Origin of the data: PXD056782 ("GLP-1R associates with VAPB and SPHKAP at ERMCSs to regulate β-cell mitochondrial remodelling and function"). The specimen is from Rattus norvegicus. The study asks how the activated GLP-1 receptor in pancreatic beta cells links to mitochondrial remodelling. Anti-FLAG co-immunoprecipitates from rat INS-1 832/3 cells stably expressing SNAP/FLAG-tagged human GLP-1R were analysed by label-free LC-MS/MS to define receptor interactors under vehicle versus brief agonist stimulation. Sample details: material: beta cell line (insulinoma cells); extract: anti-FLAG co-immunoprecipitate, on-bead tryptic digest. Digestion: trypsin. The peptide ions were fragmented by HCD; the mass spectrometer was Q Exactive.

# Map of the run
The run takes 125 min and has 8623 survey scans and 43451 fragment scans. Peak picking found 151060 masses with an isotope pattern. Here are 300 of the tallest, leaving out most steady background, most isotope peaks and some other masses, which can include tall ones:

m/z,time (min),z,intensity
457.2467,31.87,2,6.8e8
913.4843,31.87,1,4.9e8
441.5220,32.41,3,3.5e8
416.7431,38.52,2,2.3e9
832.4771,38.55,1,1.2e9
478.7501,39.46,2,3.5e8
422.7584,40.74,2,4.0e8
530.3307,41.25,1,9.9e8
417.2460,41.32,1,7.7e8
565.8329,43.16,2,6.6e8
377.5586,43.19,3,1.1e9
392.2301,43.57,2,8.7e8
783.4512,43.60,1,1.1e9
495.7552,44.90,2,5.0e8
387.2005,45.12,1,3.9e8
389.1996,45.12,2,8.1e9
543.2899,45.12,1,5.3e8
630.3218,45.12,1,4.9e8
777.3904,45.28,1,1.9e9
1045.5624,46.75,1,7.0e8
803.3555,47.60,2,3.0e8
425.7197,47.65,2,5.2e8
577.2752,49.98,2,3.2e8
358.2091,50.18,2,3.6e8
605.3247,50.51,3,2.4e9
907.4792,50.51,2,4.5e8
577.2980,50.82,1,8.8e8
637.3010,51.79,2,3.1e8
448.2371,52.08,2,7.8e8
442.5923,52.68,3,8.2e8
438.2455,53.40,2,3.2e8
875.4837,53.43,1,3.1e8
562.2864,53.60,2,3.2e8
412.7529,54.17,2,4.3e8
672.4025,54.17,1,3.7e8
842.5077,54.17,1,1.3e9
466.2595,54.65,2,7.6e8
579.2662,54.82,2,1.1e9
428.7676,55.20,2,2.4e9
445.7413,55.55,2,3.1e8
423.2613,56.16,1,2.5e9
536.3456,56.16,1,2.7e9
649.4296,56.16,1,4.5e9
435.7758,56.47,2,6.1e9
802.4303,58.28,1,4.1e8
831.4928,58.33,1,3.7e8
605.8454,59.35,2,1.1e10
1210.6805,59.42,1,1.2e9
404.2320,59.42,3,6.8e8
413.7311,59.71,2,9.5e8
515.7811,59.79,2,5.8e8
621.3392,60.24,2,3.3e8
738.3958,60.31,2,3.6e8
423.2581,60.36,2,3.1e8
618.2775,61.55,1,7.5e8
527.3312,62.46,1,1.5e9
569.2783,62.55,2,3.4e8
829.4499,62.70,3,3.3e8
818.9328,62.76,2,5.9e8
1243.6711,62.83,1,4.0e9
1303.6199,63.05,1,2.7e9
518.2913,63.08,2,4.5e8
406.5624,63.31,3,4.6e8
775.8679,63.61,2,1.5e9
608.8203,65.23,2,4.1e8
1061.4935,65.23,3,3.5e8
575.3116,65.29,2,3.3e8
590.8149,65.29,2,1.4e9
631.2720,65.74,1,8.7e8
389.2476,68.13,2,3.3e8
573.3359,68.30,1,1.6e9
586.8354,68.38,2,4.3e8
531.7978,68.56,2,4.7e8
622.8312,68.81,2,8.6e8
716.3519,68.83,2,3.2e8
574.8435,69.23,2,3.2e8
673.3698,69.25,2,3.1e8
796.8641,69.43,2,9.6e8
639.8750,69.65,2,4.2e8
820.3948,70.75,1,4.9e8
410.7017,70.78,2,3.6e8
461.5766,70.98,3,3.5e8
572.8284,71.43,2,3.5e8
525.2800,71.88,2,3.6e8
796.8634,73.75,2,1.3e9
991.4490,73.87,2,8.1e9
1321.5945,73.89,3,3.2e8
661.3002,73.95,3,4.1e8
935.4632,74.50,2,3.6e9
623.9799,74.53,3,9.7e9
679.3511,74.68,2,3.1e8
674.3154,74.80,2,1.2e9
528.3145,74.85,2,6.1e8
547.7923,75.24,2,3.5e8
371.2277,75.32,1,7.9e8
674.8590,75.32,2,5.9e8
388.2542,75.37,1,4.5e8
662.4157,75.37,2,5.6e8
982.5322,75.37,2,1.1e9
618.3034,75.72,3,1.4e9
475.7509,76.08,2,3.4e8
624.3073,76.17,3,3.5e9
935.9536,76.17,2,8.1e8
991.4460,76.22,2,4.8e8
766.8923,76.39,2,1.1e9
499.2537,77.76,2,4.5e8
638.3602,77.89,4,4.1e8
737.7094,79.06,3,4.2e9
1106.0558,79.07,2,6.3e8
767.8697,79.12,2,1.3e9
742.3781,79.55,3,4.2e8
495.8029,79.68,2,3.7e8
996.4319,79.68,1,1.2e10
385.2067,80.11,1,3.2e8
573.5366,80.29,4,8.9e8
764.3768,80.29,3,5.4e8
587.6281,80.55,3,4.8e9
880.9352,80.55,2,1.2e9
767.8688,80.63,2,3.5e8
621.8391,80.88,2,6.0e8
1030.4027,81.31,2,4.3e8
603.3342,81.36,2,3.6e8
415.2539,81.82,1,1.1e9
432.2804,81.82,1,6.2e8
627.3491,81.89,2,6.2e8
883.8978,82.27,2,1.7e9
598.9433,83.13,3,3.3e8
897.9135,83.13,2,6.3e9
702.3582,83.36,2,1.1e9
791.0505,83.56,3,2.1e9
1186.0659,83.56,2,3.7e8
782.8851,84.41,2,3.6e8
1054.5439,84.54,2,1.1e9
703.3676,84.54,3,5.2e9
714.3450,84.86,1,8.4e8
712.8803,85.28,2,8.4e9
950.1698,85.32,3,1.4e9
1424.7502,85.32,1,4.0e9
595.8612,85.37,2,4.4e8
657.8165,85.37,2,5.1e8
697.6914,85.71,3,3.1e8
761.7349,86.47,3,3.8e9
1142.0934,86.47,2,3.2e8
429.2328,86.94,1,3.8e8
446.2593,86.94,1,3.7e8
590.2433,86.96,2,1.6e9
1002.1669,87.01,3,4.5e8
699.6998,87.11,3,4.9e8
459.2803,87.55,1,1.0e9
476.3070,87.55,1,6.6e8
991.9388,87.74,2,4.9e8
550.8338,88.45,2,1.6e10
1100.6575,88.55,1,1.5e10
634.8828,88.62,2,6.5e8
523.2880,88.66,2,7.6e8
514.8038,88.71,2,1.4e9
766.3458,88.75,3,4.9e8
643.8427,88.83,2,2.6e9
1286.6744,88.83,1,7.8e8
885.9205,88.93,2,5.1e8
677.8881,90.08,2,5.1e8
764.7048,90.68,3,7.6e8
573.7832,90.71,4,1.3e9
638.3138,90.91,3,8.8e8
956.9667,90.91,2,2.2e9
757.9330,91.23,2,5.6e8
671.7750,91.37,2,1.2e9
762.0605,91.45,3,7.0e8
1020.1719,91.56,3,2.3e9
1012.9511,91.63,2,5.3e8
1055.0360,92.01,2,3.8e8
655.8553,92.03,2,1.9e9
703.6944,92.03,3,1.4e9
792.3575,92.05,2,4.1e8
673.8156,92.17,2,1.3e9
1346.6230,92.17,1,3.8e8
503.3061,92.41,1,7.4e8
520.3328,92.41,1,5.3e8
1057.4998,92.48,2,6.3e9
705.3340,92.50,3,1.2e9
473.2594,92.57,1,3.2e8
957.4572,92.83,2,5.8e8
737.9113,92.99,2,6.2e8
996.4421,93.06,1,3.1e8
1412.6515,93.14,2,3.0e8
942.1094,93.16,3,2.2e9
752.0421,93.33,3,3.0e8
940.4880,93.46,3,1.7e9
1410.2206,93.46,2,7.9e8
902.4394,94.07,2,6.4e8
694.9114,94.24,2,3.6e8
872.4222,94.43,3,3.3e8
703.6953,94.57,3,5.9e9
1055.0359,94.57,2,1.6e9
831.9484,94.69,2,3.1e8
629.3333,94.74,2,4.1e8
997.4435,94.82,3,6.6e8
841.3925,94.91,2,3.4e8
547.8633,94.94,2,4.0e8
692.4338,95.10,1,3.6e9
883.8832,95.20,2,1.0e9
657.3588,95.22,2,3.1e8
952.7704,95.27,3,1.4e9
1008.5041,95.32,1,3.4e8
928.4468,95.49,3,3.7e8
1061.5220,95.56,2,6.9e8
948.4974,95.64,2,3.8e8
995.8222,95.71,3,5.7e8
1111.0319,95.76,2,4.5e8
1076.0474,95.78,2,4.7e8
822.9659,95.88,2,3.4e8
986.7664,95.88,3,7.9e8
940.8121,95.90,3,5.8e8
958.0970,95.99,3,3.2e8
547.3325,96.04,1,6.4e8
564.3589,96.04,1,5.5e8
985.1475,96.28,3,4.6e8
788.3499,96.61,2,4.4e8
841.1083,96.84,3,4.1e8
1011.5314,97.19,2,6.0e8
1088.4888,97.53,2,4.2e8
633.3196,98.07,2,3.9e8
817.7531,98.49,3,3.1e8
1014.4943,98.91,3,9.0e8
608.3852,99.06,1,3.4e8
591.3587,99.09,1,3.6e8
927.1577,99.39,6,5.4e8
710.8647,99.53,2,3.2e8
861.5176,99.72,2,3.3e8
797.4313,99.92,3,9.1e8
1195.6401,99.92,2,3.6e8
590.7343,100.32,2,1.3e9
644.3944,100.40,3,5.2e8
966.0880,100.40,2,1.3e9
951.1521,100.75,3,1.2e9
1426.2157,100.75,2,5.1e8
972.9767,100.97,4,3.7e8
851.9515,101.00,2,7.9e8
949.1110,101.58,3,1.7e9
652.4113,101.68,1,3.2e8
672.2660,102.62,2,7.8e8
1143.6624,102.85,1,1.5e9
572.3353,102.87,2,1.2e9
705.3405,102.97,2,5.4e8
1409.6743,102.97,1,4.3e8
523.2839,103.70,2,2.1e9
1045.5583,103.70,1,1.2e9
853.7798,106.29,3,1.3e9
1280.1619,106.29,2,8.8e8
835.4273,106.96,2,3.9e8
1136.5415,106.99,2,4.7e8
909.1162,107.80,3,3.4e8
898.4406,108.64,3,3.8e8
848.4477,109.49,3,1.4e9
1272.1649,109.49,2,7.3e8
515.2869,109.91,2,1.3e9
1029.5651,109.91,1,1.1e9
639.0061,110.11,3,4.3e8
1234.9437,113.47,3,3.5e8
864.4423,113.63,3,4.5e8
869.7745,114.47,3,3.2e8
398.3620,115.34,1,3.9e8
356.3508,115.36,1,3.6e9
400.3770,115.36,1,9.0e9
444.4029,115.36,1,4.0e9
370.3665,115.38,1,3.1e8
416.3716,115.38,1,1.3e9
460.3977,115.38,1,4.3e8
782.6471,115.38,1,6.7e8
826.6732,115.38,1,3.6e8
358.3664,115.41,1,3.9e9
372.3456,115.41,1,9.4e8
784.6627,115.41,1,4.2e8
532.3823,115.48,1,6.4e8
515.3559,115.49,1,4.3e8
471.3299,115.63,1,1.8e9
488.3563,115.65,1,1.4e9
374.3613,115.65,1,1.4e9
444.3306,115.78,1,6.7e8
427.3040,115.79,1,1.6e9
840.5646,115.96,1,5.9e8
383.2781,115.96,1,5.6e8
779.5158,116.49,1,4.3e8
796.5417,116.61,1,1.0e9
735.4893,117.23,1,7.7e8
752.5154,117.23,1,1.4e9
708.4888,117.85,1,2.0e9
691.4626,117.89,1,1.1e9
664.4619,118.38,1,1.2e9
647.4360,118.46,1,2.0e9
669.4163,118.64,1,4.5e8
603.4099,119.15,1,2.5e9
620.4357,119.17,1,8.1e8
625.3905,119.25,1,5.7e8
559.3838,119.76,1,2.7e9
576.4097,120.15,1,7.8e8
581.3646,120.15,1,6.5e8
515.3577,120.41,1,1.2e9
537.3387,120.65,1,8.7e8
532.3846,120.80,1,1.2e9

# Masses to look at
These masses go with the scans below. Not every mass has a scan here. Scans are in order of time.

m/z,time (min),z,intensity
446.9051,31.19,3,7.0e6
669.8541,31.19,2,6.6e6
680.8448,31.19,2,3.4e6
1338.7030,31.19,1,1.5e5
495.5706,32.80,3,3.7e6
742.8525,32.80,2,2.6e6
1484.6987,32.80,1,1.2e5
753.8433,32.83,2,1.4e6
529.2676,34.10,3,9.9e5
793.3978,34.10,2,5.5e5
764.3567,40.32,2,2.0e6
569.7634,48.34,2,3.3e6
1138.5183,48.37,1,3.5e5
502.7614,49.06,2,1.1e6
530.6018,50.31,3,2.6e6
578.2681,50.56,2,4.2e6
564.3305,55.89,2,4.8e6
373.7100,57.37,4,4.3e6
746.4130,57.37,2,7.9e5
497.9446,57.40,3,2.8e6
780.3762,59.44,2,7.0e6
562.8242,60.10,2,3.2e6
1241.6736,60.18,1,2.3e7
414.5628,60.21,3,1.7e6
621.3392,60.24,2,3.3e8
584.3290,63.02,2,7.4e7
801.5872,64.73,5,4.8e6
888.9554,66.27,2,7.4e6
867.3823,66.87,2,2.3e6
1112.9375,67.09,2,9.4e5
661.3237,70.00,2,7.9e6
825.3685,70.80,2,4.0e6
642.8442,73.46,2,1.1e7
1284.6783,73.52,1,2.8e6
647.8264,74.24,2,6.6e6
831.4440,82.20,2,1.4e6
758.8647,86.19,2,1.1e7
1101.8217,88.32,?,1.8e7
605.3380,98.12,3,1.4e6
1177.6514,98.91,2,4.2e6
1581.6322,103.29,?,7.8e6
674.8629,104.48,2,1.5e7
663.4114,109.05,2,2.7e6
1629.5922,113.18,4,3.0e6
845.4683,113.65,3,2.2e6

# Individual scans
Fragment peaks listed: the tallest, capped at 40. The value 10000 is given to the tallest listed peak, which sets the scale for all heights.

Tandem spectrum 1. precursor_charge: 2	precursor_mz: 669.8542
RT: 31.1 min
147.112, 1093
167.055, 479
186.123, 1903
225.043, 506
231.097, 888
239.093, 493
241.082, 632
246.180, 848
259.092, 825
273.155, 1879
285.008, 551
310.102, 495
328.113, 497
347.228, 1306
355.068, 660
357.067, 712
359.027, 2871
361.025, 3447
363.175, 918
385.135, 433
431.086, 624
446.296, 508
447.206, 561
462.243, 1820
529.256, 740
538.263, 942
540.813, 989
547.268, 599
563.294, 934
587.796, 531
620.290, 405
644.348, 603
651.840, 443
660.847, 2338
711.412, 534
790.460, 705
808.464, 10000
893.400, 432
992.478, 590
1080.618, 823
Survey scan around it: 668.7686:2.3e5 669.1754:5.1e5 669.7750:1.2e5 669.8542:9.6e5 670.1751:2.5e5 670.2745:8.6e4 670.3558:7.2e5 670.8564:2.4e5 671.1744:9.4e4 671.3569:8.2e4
Matches: {"EESGKPGAHVTVK": "99%"}
Explained peaks:
y1: 147.112
int(GK): 186.123
a2: 231.097
b2-H2O: 241.082
y2: 246.180
b2: 259.092
int(SGK): 273.155
b3-H2O: 328.113
y3: 347.228
int(PGAH): 363.175
b4-H2O: 385.135
y4: 446.296
b9²⁺: 447.206
int(PGAHV): 462.243
b11-H2O²⁺: 538.263
y11²⁺: 540.813
b11²⁺: 547.268
int(PGAHVT): 563.294
b12-H2O²⁺: 587.796
parent-H2O²⁺: 660.847
y7: 711.412
y8-H2O: 790.460
y8: 808.464
b9: 893.400
b10: 992.478
y11: 1080.618

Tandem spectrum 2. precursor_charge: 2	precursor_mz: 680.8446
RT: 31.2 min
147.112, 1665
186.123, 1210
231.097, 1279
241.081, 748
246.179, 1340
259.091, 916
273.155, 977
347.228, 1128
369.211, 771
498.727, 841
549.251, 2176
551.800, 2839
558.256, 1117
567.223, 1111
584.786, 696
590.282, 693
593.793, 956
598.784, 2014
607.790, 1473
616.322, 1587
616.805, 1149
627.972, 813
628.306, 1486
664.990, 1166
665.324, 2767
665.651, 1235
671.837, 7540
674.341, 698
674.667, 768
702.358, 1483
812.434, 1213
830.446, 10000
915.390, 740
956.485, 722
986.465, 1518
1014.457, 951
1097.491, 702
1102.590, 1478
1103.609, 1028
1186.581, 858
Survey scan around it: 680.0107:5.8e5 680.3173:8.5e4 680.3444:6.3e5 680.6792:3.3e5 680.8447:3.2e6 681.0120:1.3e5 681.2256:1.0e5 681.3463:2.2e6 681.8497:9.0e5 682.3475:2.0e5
Matches: none found

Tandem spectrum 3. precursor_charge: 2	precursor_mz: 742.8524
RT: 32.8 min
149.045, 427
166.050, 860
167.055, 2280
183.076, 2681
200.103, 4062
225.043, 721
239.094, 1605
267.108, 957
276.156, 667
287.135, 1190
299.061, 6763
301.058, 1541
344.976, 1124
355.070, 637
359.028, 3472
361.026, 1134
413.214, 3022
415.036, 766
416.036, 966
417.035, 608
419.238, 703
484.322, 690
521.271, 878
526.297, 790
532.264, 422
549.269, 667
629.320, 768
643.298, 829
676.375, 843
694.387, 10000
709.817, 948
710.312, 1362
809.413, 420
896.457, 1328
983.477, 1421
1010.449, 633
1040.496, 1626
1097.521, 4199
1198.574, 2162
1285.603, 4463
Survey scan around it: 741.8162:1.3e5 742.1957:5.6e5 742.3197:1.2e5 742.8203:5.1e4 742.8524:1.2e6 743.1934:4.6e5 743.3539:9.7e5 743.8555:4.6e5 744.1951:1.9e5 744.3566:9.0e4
Matches: {"AQSTGGSSDPALHEK": "99%"}
Explained peaks:
b2-NH3: 183.076
b2: 200.103
int(HE): 267.108
y2: 276.156
b3: 287.135
y3: 413.214
int(PALH): 419.238
y4: 526.297
y11²⁺: 549.269
y13²⁺: 643.298
y6-H2O: 676.375
y6: 694.387
y7: 809.413
y9: 983.477
y10: 1040.496
y11: 1097.521
y12: 1198.574
y13: 1285.603

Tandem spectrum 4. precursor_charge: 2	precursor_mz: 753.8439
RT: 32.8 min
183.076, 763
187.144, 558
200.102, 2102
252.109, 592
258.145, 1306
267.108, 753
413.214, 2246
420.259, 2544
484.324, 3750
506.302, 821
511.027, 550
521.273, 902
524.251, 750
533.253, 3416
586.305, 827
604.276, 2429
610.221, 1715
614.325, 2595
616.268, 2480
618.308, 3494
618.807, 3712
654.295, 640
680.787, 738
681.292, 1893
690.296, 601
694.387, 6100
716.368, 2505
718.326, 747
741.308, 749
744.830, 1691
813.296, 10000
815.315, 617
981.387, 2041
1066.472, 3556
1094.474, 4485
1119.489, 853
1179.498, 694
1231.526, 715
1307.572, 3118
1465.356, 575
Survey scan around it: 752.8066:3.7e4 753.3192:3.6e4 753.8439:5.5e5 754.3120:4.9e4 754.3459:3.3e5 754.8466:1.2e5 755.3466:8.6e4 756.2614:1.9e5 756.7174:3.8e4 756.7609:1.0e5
Against scan 3, the neutral mass is about 21.98 Da heavier. The peaks in common include scan 3's b2, y3 and y6. Moved by the same mass, divided by the ion's charge: scan 3's y13 to 1307.572, y13²⁺ to 654.295.
Matches: {"AQSTGGSSDPALHEK plus a sodium ion in place of a proton (+21.982 Da), site not determined": "90%"}
Explained peaks:
b2-NH3: 183.076
b2: 200.102
y2-H2O: 258.145
int(HE): 267.108
y3: 413.214
b13²⁺: 616.268
y13²⁺: 654.295
b14²⁺: 680.787
y6: 694.387
y14²⁺: 718.326
parent-H2O²⁺: 744.830
b9: 813.296
b11: 981.387
a12: 1066.472
b12: 1094.474
b13: 1231.526
y13: 1307.572

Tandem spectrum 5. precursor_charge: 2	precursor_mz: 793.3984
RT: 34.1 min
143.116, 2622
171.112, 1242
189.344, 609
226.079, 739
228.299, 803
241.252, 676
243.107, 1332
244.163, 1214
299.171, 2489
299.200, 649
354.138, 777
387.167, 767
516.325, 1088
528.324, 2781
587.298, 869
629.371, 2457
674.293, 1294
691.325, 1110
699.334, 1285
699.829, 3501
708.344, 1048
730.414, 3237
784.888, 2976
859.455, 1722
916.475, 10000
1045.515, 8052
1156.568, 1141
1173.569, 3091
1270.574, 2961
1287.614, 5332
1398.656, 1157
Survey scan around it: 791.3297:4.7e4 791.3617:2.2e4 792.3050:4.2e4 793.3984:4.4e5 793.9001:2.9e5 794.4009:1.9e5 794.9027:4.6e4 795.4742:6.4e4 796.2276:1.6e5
Matches: {"GIQNQEGETTGARPK": "99%"}
Explained peaks:
a2: 143.116
b2: 171.112
int(QN): 243.107
y2: 244.163
b3: 299.171
y5: 528.324
y11²⁺: 587.298
y6: 629.371
y13-H2O²⁺: 699.334
y13-NH3²⁺: 699.829
y13²⁺: 708.344
y7: 730.414
parent-NH3²⁺: 784.888
y8: 859.455
y9: 916.475
y10: 1045.515
y11-NH3: 1156.568
y11: 1173.569
y12-NH3: 1270.574
y12: 1287.614
y13-NH3: 1398.656

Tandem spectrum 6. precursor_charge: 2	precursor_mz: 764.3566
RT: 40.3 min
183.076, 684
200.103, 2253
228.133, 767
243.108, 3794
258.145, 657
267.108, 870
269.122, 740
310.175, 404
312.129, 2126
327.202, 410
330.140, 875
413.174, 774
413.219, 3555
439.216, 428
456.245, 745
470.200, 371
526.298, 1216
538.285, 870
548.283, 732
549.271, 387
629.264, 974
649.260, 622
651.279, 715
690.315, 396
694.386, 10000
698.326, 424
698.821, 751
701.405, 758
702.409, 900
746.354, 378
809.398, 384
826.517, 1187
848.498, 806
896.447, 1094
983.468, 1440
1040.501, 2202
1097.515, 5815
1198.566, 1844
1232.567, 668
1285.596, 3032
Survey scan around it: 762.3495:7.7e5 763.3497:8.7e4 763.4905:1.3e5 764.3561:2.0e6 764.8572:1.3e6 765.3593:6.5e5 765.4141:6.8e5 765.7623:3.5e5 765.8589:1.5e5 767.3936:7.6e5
Relative to scan 3, the neutral mass is about 43.01 Da heavier. Recurring here: scan 3's y4, y6, y9, y10, y11, y11²⁺, y12 and y13. Moved by the same mass: that scan's b2 to 243.108, b3 to 330.140.
Matches: {"(carb)-AQSTGGSSDPALHEK": "85%"}
Explained peaks:
b2: 243.108
y2-H2O: 258.145
int(HE): 267.108
b3-H2O: 312.129
b3: 330.140
b4-H2O: 413.174
y3: 413.219
b5-H2O: 470.200
y4: 526.298
int(PALHE): 548.283
y11²⁺: 549.271
y6: 694.386
y14-H2O²⁺: 698.326
y14-NH3²⁺: 698.821
y8: 896.447
y9: 983.468
y10: 1040.501
y11: 1097.515
y12: 1198.566
y13: 1285.596

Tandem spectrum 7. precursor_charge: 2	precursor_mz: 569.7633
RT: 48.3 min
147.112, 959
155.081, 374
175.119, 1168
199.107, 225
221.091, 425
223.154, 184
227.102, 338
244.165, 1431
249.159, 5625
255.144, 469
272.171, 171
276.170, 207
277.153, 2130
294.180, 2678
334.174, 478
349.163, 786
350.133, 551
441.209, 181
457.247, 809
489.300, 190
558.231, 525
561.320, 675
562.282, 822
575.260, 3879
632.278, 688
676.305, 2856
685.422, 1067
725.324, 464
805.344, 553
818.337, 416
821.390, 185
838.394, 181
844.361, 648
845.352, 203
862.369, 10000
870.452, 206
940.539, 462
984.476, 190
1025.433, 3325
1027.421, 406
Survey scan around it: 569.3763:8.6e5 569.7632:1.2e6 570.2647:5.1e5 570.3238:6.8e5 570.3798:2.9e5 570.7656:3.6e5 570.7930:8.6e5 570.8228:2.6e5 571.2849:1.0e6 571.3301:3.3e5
Matches: {"IYGETPEACR": "99%"}
Explained peaks:
y1: 175.119
int(TP): 199.107
int(YG): 221.091
int(PE): 227.102
a2: 249.159
b2: 277.153
b3: 334.174
y3: 349.163
int(YGE): 350.133
y5-NH3: 558.231
y5: 575.260
y6: 676.305
y7: 805.344
y8-H2O: 844.361
y8-NH3: 845.352
y8: 862.369
y9: 1025.433

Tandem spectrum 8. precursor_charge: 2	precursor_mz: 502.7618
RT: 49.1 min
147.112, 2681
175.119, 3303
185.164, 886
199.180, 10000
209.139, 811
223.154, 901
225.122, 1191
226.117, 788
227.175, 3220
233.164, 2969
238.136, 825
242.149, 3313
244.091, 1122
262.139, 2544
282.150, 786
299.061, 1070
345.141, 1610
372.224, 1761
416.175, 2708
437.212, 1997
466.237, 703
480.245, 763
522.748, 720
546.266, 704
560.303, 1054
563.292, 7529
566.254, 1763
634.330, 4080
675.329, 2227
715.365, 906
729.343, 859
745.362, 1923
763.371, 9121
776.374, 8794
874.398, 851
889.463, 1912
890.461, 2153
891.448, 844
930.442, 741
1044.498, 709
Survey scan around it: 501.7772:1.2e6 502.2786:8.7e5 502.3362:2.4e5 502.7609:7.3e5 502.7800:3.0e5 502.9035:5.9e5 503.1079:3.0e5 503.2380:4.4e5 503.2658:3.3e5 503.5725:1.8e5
Matches: {"LQEAPGSFR": "99%"}
Explained peaks:
y1: 175.119
b2-NH3: 225.122
int(APG): 226.117
b2: 242.149
y5²⁺: 282.150
y8-H2O²⁺: 437.212
y4: 466.237
y5-NH3: 546.266
y5: 563.292
y6: 634.330
y7-H2O: 745.362
y7: 763.371
y8-NH3: 874.398

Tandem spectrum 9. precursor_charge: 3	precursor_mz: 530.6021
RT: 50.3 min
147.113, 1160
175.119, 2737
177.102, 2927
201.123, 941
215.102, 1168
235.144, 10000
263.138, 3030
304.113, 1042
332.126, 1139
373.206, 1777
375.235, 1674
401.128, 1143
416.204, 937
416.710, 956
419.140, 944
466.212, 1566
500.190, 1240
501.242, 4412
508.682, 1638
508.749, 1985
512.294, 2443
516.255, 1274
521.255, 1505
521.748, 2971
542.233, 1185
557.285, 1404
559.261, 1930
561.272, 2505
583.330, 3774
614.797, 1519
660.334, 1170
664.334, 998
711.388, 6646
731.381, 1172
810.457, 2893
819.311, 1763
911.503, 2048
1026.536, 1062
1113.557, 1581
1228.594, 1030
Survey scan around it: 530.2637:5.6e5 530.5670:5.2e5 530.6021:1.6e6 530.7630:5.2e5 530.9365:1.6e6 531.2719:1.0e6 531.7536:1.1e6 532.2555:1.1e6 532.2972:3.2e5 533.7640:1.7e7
Matches: {"YVVDSDTVQAHTVR": "99%"}
Explained peaks:
y1: 175.119
int(TV): 201.123
int(VD): 215.102
a2: 235.144
b2: 263.138
int(SDT): 304.113
y3: 375.235
int(DSDT): 419.140
y4: 512.294
y10²⁺: 557.285
y5: 583.330
y11²⁺: 614.797
y12²⁺: 664.334
y6: 711.388
y7: 810.457
y8: 911.503
y9: 1026.536
y10: 1113.557
y11: 1228.594

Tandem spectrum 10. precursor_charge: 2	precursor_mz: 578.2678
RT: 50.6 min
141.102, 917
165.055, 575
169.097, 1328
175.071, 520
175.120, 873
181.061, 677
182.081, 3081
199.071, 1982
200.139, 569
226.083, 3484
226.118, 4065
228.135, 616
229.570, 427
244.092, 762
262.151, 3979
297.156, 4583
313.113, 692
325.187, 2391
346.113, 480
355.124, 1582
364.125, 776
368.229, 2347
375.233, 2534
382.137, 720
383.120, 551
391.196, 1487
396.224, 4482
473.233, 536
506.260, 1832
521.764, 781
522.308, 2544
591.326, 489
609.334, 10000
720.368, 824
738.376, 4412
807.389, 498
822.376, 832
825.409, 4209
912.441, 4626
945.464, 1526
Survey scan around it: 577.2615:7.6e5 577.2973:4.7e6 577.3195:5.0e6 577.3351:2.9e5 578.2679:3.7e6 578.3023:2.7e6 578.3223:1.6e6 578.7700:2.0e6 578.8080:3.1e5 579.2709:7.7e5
Matches: {"ENSSESFISR": "99%"}
Explained peaks:
int(SS): 175.071
y1: 175.120
b2-H2O: 226.083
b2: 244.092
y2: 262.151
b3-H2O: 313.113
y3: 375.233
y4: 522.308
y5-H2O: 591.326
y5: 609.334
y6-H2O: 720.368
y6: 738.376
y7: 825.409
y8: 912.441

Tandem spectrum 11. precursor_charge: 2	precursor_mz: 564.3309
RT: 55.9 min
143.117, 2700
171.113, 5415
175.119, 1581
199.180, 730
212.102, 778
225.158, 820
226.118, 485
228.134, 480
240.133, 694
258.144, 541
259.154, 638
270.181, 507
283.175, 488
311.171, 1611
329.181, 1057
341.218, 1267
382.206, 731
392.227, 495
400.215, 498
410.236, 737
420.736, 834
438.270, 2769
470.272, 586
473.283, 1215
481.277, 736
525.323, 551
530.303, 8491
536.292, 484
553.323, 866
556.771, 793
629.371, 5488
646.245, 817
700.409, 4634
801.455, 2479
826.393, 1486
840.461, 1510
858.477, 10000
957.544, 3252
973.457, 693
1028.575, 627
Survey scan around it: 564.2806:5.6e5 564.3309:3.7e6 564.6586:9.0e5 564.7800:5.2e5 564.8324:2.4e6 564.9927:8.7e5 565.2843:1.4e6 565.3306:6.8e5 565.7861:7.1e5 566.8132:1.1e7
Matches: {"VAVGTAVGGAGLR": "99%"}
Explained peaks:
a2: 143.117
b2: 171.113
y1: 175.119
int(AVG): 228.134
int(VGT-H2O): 240.133
int(VGT): 258.144
b3: 270.181
int(AVGT): 329.181
y9-H2O²⁺: 392.227
b5-H2O: 410.236
y10-H2O²⁺: 420.736
y11-H2O²⁺: 470.272
y5: 473.283
b6-H2O: 481.277
y6: 530.303
y7: 629.371
y8: 700.409
y9: 801.455
b11: 840.461
y10: 858.477
y11: 957.544
y12: 1028.575

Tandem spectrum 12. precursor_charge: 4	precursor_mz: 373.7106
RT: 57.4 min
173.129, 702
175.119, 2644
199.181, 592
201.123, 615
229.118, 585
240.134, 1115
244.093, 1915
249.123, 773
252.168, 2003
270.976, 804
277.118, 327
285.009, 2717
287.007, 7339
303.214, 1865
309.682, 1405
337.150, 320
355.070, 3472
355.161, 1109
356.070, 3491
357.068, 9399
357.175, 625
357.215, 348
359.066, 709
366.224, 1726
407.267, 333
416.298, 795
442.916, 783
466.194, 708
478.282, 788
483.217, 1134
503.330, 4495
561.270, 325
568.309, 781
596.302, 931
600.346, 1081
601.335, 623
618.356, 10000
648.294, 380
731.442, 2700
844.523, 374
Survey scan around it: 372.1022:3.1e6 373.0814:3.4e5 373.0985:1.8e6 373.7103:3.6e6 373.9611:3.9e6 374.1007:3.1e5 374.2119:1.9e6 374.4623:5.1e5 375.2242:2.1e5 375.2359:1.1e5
Matches: {"FEKDQIIDSLKR": "99%"}
Explained peaks:
int(SL-CO): 173.129
y1: 175.119
int(SL): 201.123
int(ID): 229.118
int(DQ): 244.093
a2: 249.123
y4²⁺: 252.168
b2: 277.118
y2: 303.214
y5²⁺: 309.682
int(DQI): 357.175
y6-H2O²⁺: 357.215
y6²⁺: 366.224
y3: 416.298
y8-NH3²⁺: 478.282
y4: 503.330
y5-H2O: 600.346
y5-NH3: 601.335
y5: 618.356
b5: 648.294
y6: 731.442
y7: 844.523

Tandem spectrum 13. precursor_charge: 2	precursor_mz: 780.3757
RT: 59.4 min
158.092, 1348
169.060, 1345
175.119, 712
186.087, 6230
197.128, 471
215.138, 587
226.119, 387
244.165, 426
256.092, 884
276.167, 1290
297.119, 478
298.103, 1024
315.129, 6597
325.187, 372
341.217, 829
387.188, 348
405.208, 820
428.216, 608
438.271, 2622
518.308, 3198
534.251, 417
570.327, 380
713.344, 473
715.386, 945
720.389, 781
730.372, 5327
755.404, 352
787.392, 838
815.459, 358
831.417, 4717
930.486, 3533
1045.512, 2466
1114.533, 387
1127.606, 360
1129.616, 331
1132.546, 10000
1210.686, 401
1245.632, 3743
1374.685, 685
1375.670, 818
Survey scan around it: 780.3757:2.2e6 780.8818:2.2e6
Matches: {"NAEISDVTPVEETR": "90%"}
Explained peaks:
a2: 158.092
b2-NH3: 169.060
y1: 175.119
b2: 186.087
int(PV): 197.128
y2: 276.167
b3-H2O: 297.119
b3-NH3: 298.103
b3: 315.129
y3: 405.208
b4: 428.216
y4: 534.251
y6-NH3: 713.344
y6: 730.372
y7: 831.417
y8: 930.486
y9: 1045.512
y10-H2O: 1114.533
y10: 1132.546
y11: 1245.632

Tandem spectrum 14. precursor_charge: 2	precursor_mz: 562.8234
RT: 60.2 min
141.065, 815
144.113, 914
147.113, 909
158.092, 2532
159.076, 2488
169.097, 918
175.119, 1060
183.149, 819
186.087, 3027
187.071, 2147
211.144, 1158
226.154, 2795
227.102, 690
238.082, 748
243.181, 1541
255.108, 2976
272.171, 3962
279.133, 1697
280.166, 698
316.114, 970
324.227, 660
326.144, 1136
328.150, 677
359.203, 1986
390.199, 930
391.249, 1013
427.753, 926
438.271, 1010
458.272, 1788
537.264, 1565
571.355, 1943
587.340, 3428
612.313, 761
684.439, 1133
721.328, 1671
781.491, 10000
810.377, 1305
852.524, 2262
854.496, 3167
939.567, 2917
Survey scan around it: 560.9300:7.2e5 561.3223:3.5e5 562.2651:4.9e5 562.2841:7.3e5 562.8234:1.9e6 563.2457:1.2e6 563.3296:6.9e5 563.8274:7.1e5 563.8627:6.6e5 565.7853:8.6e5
Matches: {"NASAPLIVPSR": "99%"}
Explained peaks:
int(AS-H2O): 141.065
a2: 158.092
int(AS): 159.076
int(AP): 169.097
y1: 175.119
int(PL-CO): 183.149
b2: 186.087
int(PL): 211.144
b3-H2O: 255.108
int(PLI): 324.227
b4-H2O: 326.144
y3: 359.203
y7²⁺: 391.249
y4: 458.272
b6-NH3: 537.264
y5: 571.355
y6: 684.439
y7: 781.491
y8: 852.524
y9: 939.567

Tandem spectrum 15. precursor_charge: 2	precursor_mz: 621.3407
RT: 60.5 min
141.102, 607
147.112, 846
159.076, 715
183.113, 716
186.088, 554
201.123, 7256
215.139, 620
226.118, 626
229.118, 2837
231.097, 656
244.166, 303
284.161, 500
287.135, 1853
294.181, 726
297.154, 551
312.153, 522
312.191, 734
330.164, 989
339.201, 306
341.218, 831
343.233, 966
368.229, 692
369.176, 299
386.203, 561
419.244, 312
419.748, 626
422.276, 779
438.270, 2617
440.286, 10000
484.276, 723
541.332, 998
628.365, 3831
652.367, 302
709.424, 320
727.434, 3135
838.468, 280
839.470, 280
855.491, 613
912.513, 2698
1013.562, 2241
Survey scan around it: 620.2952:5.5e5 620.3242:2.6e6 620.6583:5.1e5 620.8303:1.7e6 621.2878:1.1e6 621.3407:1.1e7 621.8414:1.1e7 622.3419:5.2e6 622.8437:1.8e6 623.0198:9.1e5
Matches: {"DLTGQVSTPPVK": "99%"}
Explained peaks:
y1: 147.112
int(TG): 159.076
int(GQ): 186.088
a2: 201.123
int(LT): 215.139
b2: 229.118
int(TGQ): 287.135
int(PPV): 294.181
b3-H2O: 312.153
b3: 330.164
y3: 343.233
b4-H2O: 369.176
int(TGQV): 386.203
y8-H2O²⁺: 419.244
y4-H2O: 422.276
y4: 440.286
y5: 541.332
y6: 628.365
y7-H2O: 709.424
y7: 727.434
y8-NH3: 838.468
y8-NH3 isotope: 839.470
y8: 855.491
y9: 912.513
y10: 1013.562

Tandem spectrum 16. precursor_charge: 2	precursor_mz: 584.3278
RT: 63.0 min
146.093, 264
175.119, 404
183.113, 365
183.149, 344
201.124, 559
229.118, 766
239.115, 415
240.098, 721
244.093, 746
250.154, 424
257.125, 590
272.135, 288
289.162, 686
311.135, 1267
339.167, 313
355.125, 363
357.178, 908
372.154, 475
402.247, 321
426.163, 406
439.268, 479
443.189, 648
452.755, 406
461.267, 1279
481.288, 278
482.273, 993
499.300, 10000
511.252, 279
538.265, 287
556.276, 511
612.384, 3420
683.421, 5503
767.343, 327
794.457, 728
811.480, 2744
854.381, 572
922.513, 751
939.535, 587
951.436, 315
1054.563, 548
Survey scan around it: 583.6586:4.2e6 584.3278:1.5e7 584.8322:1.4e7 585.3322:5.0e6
Matches: {"LDQQALPLGGR": "99%"}
Explained peaks:
y1: 175.119
a2: 201.124
b2: 229.118
int(DQ): 244.093
y5²⁺: 250.154
int(QQ): 257.125
y3-NH3: 272.135
y3: 289.162
b3-H2O: 339.167
b3: 357.178
int(DQQ): 372.154
y4: 402.247
int(DQQA): 443.189
y5-NH3: 482.273
y5: 499.300
b5-H2O: 538.265
b5: 556.276
y6: 612.384
y7: 683.421
y8-NH3: 794.457
y8: 811.480
y9-NH3: 922.513
y9: 939.535
y10: 1054.563

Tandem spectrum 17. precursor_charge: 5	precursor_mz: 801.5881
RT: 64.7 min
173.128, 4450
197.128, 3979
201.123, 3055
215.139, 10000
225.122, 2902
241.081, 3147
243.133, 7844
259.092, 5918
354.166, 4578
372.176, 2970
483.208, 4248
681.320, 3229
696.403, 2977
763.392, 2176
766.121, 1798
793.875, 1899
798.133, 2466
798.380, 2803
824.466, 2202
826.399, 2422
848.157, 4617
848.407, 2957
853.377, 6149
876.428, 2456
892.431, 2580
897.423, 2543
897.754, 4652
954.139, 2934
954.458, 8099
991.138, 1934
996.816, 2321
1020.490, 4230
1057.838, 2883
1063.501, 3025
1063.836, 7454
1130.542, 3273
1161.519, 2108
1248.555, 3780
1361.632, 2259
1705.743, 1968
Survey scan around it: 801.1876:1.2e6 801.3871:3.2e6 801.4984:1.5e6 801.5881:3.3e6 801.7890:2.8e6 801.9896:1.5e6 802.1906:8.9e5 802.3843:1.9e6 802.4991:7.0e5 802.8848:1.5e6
Matches: {"ELEELSLEAQGIGADRDAATVKPTENNEEESASKQDK at M+2": "90%"}
Explained peaks:
int(LS-CO): 173.128
int(LS): 201.123
a2: 215.139
b2-H2O: 225.122
int(EE-H2O): 241.081
b2: 243.133
int(EE): 259.092
b3-H2O: 354.166
b3: 372.176
b4-H2O: 483.208
y7: 763.392
y15²⁺: 853.377
y8: 892.431
y25³⁺: 897.423
y25³⁺ isotope: 897.754
y27³⁺: 954.139
y28³⁺: 996.816
y29³⁺: 1020.490
y30³⁺: 1063.501
y30³⁺ isotope: 1063.836
y15: 1705.743

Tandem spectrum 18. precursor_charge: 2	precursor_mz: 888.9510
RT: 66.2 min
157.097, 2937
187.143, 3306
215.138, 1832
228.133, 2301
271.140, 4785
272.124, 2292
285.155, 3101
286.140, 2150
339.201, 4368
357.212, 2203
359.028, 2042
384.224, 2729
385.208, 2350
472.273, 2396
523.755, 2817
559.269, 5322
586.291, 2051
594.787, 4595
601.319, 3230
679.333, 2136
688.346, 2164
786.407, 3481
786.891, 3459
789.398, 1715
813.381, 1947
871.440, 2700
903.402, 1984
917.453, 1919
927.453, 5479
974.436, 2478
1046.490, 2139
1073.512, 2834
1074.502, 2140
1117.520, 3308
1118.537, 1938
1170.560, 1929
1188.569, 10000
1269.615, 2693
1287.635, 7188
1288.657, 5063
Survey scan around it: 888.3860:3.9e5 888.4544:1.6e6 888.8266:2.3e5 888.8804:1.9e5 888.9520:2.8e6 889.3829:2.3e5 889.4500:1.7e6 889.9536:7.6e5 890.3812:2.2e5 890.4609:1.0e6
Matches: {"TLKEESTQEAAVLN(deam)GVS": "90%", "TLKEESTQEAAVLNGVS at M+1": "5%"}
Either deamidation, or the instrument picked a heavier isotope.
Explained peaks (top candidate):
int(GV): 157.097
a2: 187.143
b2: 215.138
int(EAA): 272.124
int(LN(deam)G): 286.140
int(VLN(deam)G): 385.208
b4: 472.273
b9²⁺: 523.755
b10²⁺: 559.269
b11²⁺: 594.787
b5: 601.319
b6: 688.346
b15²⁺: 786.891
b7: 789.398
b8: 917.453
b9: 1046.490
b10: 1117.520
b11-H2O: 1170.560
b11: 1188.569
b12-H2O: 1269.615
b12: 1287.635

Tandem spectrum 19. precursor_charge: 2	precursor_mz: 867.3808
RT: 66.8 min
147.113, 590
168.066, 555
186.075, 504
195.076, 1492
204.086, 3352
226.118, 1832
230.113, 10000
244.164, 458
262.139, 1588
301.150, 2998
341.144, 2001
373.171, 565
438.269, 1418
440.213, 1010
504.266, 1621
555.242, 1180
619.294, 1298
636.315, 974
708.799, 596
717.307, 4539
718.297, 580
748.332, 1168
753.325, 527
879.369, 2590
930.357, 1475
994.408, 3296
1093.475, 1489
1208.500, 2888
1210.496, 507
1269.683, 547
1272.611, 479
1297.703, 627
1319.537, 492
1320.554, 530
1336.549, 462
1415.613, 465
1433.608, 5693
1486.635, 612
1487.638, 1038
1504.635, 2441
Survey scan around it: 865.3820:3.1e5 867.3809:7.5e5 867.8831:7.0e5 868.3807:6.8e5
Matches: {"TQAPQDVDMEDLEDK": "99%"}
Explained peaks:
y1: 147.113
int(PQ): 226.118
b2: 230.113
y2: 262.139
b3: 301.150
int(PQD): 341.144
y3-H2O: 373.171
int(PQDV): 440.213
y4: 504.266
int(PQDVD): 555.242
y5: 619.294
y12-NH3²⁺: 708.799
y12²⁺: 717.307
y6: 748.332
y7: 879.369
y8: 994.408
y9: 1093.475
y10: 1208.500
y11-NH3: 1319.537
y11: 1336.549
y12-H2O: 1415.613
y12: 1433.608
y13-H2O: 1486.635
y13-NH3: 1487.638
y13: 1504.635

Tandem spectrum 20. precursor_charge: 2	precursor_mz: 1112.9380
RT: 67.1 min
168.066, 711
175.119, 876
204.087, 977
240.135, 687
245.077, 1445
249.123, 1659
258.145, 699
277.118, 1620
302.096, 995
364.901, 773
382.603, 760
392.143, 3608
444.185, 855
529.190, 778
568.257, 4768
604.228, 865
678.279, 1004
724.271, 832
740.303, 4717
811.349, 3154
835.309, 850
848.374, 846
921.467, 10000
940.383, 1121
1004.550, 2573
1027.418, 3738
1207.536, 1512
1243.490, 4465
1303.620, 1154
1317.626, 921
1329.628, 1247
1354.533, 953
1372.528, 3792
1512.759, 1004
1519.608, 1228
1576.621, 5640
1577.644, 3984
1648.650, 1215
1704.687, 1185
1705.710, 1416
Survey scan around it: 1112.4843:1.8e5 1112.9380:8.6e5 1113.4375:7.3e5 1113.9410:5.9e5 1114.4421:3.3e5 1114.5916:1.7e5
Matches: {"FEDEGAGFEESSEAGDYEEK": "99%"}
Explained peaks:
int(ED): 245.077
a2: 249.123
y2-H2O: 258.145
b2: 277.118
int(DEG): 302.096
b3: 392.143
y4: 568.257
y6: 740.303
y7: 811.349
y8: 940.383
y9: 1027.418
y11: 1243.490
y12-H2O: 1354.533
y12: 1372.528
y13: 1519.608
y14: 1576.621
y16: 1704.687

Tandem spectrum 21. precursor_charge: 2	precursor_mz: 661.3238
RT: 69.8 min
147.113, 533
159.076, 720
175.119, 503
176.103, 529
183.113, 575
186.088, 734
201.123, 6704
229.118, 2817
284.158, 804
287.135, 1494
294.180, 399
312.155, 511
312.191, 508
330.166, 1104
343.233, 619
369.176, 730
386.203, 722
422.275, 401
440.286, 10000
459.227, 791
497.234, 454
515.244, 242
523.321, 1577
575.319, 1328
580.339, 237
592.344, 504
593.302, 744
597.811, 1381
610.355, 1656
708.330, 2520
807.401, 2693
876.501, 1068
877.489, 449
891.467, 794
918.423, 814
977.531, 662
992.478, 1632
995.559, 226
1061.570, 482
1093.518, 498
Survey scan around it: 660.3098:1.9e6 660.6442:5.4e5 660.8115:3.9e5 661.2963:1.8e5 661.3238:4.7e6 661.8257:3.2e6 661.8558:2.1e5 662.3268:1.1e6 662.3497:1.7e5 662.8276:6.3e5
Relative to scan 15, the neutral mass is about 79.97 Da heavier. The peaks in common include scan 15's b2, b3, y1, y3 and y4. Shifted by that mass: that scan's y6 to 708.330, y7 to 807.401, y9 to 992.478, y10 to 1093.518.
Matches: {"DLTGQVST(ph)PPVK": "95%", "DLTGQVS(ph)TPPVK": "5%"}
These differ only in where the modification sits.
Explained peaks (top candidate):
y1: 147.113
int(TG): 159.076
int(GQ): 186.088
a2: 201.123
b2: 229.118
int(TGQ): 287.135
int(PPV): 294.180
b3-H2O: 312.155
b3: 330.166
y3: 343.233
b4-H2O: 369.176
int(TGQV): 386.203
y4-H2O: 422.275
y4: 440.286
y8-H2O²⁺: 459.227
b5-H2O: 497.234
b5: 515.244
y5-H3PO4: 523.321
y6-H3PO4: 610.355
y6: 708.330
y7: 807.401
y8-NH3: 918.423
y9: 992.478
y10: 1093.518

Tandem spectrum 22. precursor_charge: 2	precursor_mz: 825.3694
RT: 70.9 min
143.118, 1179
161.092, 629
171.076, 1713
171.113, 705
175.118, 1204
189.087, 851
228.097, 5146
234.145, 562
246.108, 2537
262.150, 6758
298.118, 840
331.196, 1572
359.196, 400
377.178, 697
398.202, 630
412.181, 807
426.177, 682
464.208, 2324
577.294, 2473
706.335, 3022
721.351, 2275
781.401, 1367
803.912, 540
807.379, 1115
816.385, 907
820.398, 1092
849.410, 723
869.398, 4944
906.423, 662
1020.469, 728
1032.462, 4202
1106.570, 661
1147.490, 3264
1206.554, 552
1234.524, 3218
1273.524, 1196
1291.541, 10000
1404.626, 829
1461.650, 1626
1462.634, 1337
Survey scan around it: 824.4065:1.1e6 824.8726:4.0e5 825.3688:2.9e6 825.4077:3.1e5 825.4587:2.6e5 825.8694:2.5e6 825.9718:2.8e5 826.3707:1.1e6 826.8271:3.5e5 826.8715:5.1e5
Matches: {"STGLGSDYYELSDSR": "99%"}
Explained peaks:
int(GL-CO): 143.118
a2: 161.092
b2-H2O: 171.076
int(GL): 171.113
y1: 175.118
b2: 189.087
b3-H2O: 228.097
b3: 246.108
y2: 262.150
a4: 331.196
b4: 359.196
y3: 377.178
b5-H2O: 398.202
y4: 464.208
y5: 577.294
y6: 706.335
y7: 869.398
y8: 1032.462
y9: 1147.490
y10: 1234.524
y11-H2O: 1273.524
y11: 1291.541
y12: 1404.626
y13: 1461.650

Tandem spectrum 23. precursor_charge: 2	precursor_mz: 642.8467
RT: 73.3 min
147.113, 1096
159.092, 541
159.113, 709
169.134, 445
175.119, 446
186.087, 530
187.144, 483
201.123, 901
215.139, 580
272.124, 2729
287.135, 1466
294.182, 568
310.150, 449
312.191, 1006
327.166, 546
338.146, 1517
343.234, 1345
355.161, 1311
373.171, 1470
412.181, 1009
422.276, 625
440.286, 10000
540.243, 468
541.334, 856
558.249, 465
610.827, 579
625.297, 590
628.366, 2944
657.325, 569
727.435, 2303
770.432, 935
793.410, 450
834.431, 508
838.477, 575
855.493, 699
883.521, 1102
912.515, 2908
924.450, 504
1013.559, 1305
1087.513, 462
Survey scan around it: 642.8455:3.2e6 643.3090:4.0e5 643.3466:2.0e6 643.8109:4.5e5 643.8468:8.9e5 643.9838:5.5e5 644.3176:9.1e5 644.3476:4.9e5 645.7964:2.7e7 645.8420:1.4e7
Relative to scan 15, the neutral mass is about 43.01 Da heavier. Recurring here: that scan's y3, y4, y5, y6, y7, y8, y9 and y10. Shifted by that mass: that scan's b2 to 272.124, b3 to 373.171.
Matches: {"(carb)-DLTGQVSTPPVK": "85%"}
Explained peaks:
y1: 147.113
int(GQ): 186.087
int(LT-CO): 187.144
int(LT): 215.139
b2: 272.124
int(TGQ): 287.135
int(PPV): 294.182
y3: 343.234
b3-H2O: 355.161
b3: 373.171
b4-H2O: 412.181
y4-H2O: 422.276
y4: 440.286
b5-H2O: 540.243
y5: 541.334
b5: 558.249
y6: 628.366
b6: 657.325
y7: 727.435
y8: 855.493
y9: 912.515
b9-H2O: 924.450
y10: 1013.559

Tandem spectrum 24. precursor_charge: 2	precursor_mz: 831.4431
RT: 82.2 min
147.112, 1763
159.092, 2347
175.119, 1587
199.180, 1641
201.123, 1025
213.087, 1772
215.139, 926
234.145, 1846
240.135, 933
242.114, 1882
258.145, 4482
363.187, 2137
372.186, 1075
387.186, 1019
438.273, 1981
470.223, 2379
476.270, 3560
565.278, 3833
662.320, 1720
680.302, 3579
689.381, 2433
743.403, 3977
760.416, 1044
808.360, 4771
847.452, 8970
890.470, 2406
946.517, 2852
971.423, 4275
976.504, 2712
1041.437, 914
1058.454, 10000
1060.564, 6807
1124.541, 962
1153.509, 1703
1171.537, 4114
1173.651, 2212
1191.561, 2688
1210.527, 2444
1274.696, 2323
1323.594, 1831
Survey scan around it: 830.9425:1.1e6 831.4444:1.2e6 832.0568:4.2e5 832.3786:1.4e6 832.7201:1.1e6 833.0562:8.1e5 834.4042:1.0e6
Matches: {"SGLETINVSANVLESK at M+1": "99%"}
Explained peaks:
y1: 147.112
int(TI): 215.139
y2: 234.145
b3-H2O: 240.135
b3: 258.145
y3: 363.187
int(NVSA): 372.186
b4: 387.186
b5-H2O: 470.223
y4: 476.270
y6: 689.381
y7-NH3: 743.403
y7: 760.416
y8: 847.452
y9: 946.517
y10: 1060.564
y11: 1173.651
y12: 1274.696

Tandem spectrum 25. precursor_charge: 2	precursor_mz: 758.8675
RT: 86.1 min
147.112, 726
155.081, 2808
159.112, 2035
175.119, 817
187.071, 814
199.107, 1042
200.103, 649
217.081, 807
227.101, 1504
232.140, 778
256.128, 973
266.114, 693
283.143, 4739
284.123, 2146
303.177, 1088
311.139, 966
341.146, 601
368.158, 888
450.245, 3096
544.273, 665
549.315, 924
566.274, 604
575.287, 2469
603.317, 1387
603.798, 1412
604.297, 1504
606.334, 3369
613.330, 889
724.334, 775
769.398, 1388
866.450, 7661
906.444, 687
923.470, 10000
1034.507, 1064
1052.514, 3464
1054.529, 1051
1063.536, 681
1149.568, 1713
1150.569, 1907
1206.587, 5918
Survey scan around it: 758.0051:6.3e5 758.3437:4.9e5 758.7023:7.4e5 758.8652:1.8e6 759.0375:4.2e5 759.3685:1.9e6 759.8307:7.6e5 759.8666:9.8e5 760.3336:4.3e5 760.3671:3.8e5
Matches: {"FYGPEGPYGVFAGR": "99%"}
Explained peaks:
int(GP): 155.081
y1: 175.119
int(EG): 187.071
int(PE-CO): 199.107
int(PE): 227.101
y2: 232.140
int(GPE-H2O): 266.114
a2: 283.143
int(GPE): 284.123
y3: 303.177
b2: 311.139
int(GPEG): 341.146
b3: 368.158
y4: 450.245
y5: 549.315
y11²⁺: 575.287
y12²⁺: 603.798
y12²⁺ isotope: 604.297
y6: 606.334
y7: 769.398
y8: 866.450
y9-NH3: 906.444
y9: 923.470
y10-H2O: 1034.507
y10: 1052.514
y11: 1149.568
y11 isotope: 1150.569
y12: 1206.587

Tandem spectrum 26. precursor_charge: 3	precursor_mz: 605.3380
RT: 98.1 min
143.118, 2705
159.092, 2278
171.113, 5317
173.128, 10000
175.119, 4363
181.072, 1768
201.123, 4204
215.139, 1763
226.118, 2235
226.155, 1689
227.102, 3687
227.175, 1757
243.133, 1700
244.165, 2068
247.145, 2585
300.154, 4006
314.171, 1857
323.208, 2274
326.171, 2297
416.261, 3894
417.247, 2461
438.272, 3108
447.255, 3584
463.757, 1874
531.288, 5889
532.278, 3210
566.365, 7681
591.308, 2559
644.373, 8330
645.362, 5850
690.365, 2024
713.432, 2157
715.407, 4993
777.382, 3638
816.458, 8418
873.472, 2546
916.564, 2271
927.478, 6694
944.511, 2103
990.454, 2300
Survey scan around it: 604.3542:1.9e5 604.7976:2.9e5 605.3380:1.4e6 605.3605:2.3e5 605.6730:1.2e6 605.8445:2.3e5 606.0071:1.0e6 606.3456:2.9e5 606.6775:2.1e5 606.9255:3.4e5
Matches: {"VAELLSSGLQTAIDQIR": "99%"}
Explained peaks:
a2: 143.118
b2: 171.113
int(LS-CO): 173.128
y1: 175.119
int(LS): 201.123
int(EL-CO): 215.139
int(LL): 227.175
int(EL): 243.133
b3: 300.154
int(AEL): 314.171
y3: 416.261
y8-H2O²⁺: 463.757
y4: 531.288
y5: 644.373
y6: 715.407
y7: 816.458
y8: 944.511

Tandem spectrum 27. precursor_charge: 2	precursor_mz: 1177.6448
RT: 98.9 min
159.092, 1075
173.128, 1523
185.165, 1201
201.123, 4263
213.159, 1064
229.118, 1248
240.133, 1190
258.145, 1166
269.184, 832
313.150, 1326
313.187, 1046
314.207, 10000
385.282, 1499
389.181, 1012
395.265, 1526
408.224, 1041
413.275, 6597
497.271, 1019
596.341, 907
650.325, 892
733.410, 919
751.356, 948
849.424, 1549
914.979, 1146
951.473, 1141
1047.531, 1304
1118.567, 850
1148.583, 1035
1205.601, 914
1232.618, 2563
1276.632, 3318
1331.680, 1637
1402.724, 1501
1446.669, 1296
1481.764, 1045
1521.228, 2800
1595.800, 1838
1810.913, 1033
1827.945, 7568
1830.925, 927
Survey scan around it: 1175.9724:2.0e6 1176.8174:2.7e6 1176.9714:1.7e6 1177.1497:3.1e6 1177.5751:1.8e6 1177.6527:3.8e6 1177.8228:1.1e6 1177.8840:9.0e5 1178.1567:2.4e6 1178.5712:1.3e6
Matches: {"SLLVIPNTLAVNAAQDSTDLVAK at M+1": "30%", "SLLVIPN(deam)TLAVNAAQDSTDLVAK": "30%"}
Either deamidation, or the instrument picked a heavier isotope.
Explained peaks (top candidate):
a2: 173.128
int(LV-CO): 185.165
b2: 201.123
int(LV): 213.159
int(DL): 229.118
int(PNT): 313.150
b3: 314.207
a4: 385.282
b4-H2O: 395.265
b4: 413.275
int(PNTLA): 497.271
int(PNTLAV): 596.341
y7: 733.410
y10: 1047.531
y11: 1118.567
y12: 1232.618
y13: 1331.680
y14: 1402.724
y18-NH3: 1810.913
y18: 1827.945

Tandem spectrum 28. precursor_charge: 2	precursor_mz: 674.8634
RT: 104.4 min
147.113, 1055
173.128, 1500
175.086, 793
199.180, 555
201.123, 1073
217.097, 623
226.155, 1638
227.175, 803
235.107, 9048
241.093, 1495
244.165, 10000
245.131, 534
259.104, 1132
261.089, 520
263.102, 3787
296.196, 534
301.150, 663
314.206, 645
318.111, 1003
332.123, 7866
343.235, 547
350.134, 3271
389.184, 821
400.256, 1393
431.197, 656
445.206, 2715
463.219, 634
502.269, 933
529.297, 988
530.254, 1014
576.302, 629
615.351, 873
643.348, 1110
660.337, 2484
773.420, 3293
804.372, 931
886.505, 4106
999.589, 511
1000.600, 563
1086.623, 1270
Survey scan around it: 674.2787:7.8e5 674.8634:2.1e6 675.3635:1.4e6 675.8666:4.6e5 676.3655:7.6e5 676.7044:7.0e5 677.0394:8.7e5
Matches: {"DFSILLMEGVPK": "99%"}
Explained peaks:
y1: 147.113
int(SI-CO): 173.128
int(IL-CO): 199.180
int(SI): 201.123
y2-H2O: 226.155
int(IL): 227.175
a2: 235.107
y2: 244.165
int(LM): 245.131
int(ME): 261.089
b2: 263.102
int(SIL-H2O): 296.196
int(SIL): 314.206
int(MEG): 318.111
b3-H2O: 332.123
y3: 343.235
b3: 350.134
y4: 400.256
int(LMEG): 431.197
b4-H2O: 445.206
b4: 463.219
y5: 529.297
b5: 576.302
y6: 660.337
y7: 773.420
y8: 886.505
y9: 999.589
y9 isotope: 1000.600
y10: 1086.623

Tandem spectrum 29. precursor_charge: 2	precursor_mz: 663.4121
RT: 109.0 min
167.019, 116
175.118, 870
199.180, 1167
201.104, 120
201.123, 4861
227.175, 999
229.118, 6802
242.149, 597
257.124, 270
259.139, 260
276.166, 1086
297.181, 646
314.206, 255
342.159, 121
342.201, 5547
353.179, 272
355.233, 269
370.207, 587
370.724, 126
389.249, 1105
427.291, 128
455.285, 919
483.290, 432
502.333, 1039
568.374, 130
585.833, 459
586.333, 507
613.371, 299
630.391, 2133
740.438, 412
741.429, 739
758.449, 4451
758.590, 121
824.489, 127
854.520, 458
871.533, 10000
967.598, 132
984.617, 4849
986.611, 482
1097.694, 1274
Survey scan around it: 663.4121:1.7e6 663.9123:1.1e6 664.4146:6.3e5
Matches: {"DLLILQQLLTR": "99%"}
Explained peaks:
y1: 175.118
int(LL-CO): 199.180
a2: 201.123
int(LL): 227.175
b2: 229.118
int(LQ): 242.149
int(QQ): 257.124
y2-NH3: 259.139
y2: 276.166
a3: 314.206
b3: 342.201
int(ILQ): 355.233
int(LQQ): 370.207
y6-H2O²⁺: 370.724
y3: 389.249
a4: 427.291
b4: 455.285
int(ILQQ): 483.290
y4: 502.333
b5: 568.374
y5: 630.391
y6-H2O: 740.438
y6-NH3: 741.429
y6: 758.449
b7: 824.489
y7: 871.533
y8-NH3: 967.598
y8: 984.617
y9: 1097.694

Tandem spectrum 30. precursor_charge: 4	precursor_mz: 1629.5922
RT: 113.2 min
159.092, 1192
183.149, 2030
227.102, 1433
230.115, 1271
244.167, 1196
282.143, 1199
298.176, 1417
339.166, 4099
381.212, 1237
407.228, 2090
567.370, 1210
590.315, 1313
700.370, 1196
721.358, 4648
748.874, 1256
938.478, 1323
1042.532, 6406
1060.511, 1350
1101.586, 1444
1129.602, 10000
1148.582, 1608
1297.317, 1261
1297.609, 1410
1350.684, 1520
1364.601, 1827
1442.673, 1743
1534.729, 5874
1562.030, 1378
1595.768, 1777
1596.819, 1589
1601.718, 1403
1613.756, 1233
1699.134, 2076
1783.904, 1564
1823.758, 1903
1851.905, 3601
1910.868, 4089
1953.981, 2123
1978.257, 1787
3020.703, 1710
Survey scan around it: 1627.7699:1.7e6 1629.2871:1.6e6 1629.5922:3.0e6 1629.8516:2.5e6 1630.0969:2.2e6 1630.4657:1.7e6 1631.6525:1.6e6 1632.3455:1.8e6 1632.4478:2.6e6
Matches: no peptide assigned

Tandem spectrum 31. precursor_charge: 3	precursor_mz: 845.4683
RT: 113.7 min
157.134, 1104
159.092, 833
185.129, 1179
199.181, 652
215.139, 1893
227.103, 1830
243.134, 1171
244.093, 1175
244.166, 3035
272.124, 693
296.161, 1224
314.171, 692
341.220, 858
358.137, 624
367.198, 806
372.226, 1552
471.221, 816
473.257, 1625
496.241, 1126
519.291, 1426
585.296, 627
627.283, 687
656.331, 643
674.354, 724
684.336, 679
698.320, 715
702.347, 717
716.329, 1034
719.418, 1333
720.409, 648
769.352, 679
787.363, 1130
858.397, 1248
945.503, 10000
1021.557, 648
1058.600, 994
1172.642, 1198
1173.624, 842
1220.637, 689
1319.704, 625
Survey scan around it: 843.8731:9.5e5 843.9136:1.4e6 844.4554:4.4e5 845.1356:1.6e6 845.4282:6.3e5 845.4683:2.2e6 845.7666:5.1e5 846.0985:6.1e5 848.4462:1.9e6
Matches: {"AILIDDQVFVVVAQLFGGSHIYK at M+2": "60%"}
Explained peaks:
a2: 157.134
b2: 185.129
y9: 1021.557
y11: 1220.637
y12: 1319.704

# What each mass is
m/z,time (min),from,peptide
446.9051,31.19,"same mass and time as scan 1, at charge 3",EESGKPGAHVTVK
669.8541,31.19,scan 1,EESGKPGAHVTVK
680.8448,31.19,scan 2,unknown
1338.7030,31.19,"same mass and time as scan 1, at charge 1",EESGKPGAHVTVK
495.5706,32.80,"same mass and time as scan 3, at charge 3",AQSTGGSSDPALHEK
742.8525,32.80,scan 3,AQSTGGSSDPALHEK
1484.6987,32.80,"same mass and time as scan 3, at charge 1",AQSTGGSSDPALHEK
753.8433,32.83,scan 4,AQSTGGSSDPALHEK with a sodium ion in place of a proton (+21.982 Da); the site is not settled
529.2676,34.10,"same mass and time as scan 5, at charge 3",GIQNQEGETTGARPK
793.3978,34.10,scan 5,GIQNQEGETTGARPK
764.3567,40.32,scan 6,(carb)-AQSTGGSSDPALHEK
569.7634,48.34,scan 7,IYGETPEACR
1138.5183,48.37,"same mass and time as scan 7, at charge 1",IYGETPEACR
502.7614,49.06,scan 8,LQEAPGSFR
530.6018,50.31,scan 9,YVVDSDTVQAHTVR
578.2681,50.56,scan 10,ENSSESFISR
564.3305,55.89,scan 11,VAVGTAVGGAGLR
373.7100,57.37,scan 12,FEKDQIIDSLKR
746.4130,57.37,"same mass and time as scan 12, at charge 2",FEKDQIIDSLKR
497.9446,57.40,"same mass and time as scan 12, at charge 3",FEKDQIIDSLKR
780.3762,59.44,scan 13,NAEISDVTPVEETR
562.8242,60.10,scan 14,NASAPLIVPSR
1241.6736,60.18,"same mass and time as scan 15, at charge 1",DLTGQVSTPPVK
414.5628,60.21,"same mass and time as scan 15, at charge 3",DLTGQVSTPPVK
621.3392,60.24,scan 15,DLTGQVSTPPVK
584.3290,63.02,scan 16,LDQQALPLGGR
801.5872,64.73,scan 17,ELEELSLEAQGIGADRDAATVKPTENNEEESASKQDK at M+2
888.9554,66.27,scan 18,TLKEESTQEAAVLN(deam)GVS
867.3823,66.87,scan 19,TQAPQDVDMEDLEDK
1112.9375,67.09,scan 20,FEDEGAGFEESSEAGDYEEK
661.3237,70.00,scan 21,DLTGQVST(ph)PPVK (site uncertain)
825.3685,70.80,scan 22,STGLGSDYYELSDSR
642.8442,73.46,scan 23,(carb)-DLTGQVSTPPVK
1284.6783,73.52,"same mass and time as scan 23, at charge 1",(carb)-DLTGQVSTPPVK
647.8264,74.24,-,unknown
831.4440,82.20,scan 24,SGLETINVSANVLESK at M+1
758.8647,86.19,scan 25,FYGPEGPYGVFAGR
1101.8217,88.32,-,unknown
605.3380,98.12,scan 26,VAELLSSGLQTAIDQIR
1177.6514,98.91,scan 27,SLLVIPNTLAVNAAQDSTDLVAK at M+1 (only a guess)
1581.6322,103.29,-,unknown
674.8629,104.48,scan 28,DFSILLMEGVPK
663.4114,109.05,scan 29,DLLILQQLLTR
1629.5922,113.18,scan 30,unknown
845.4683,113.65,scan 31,AILIDDQVFVVVAQLFGGSHIYK at M+2 (uncertain)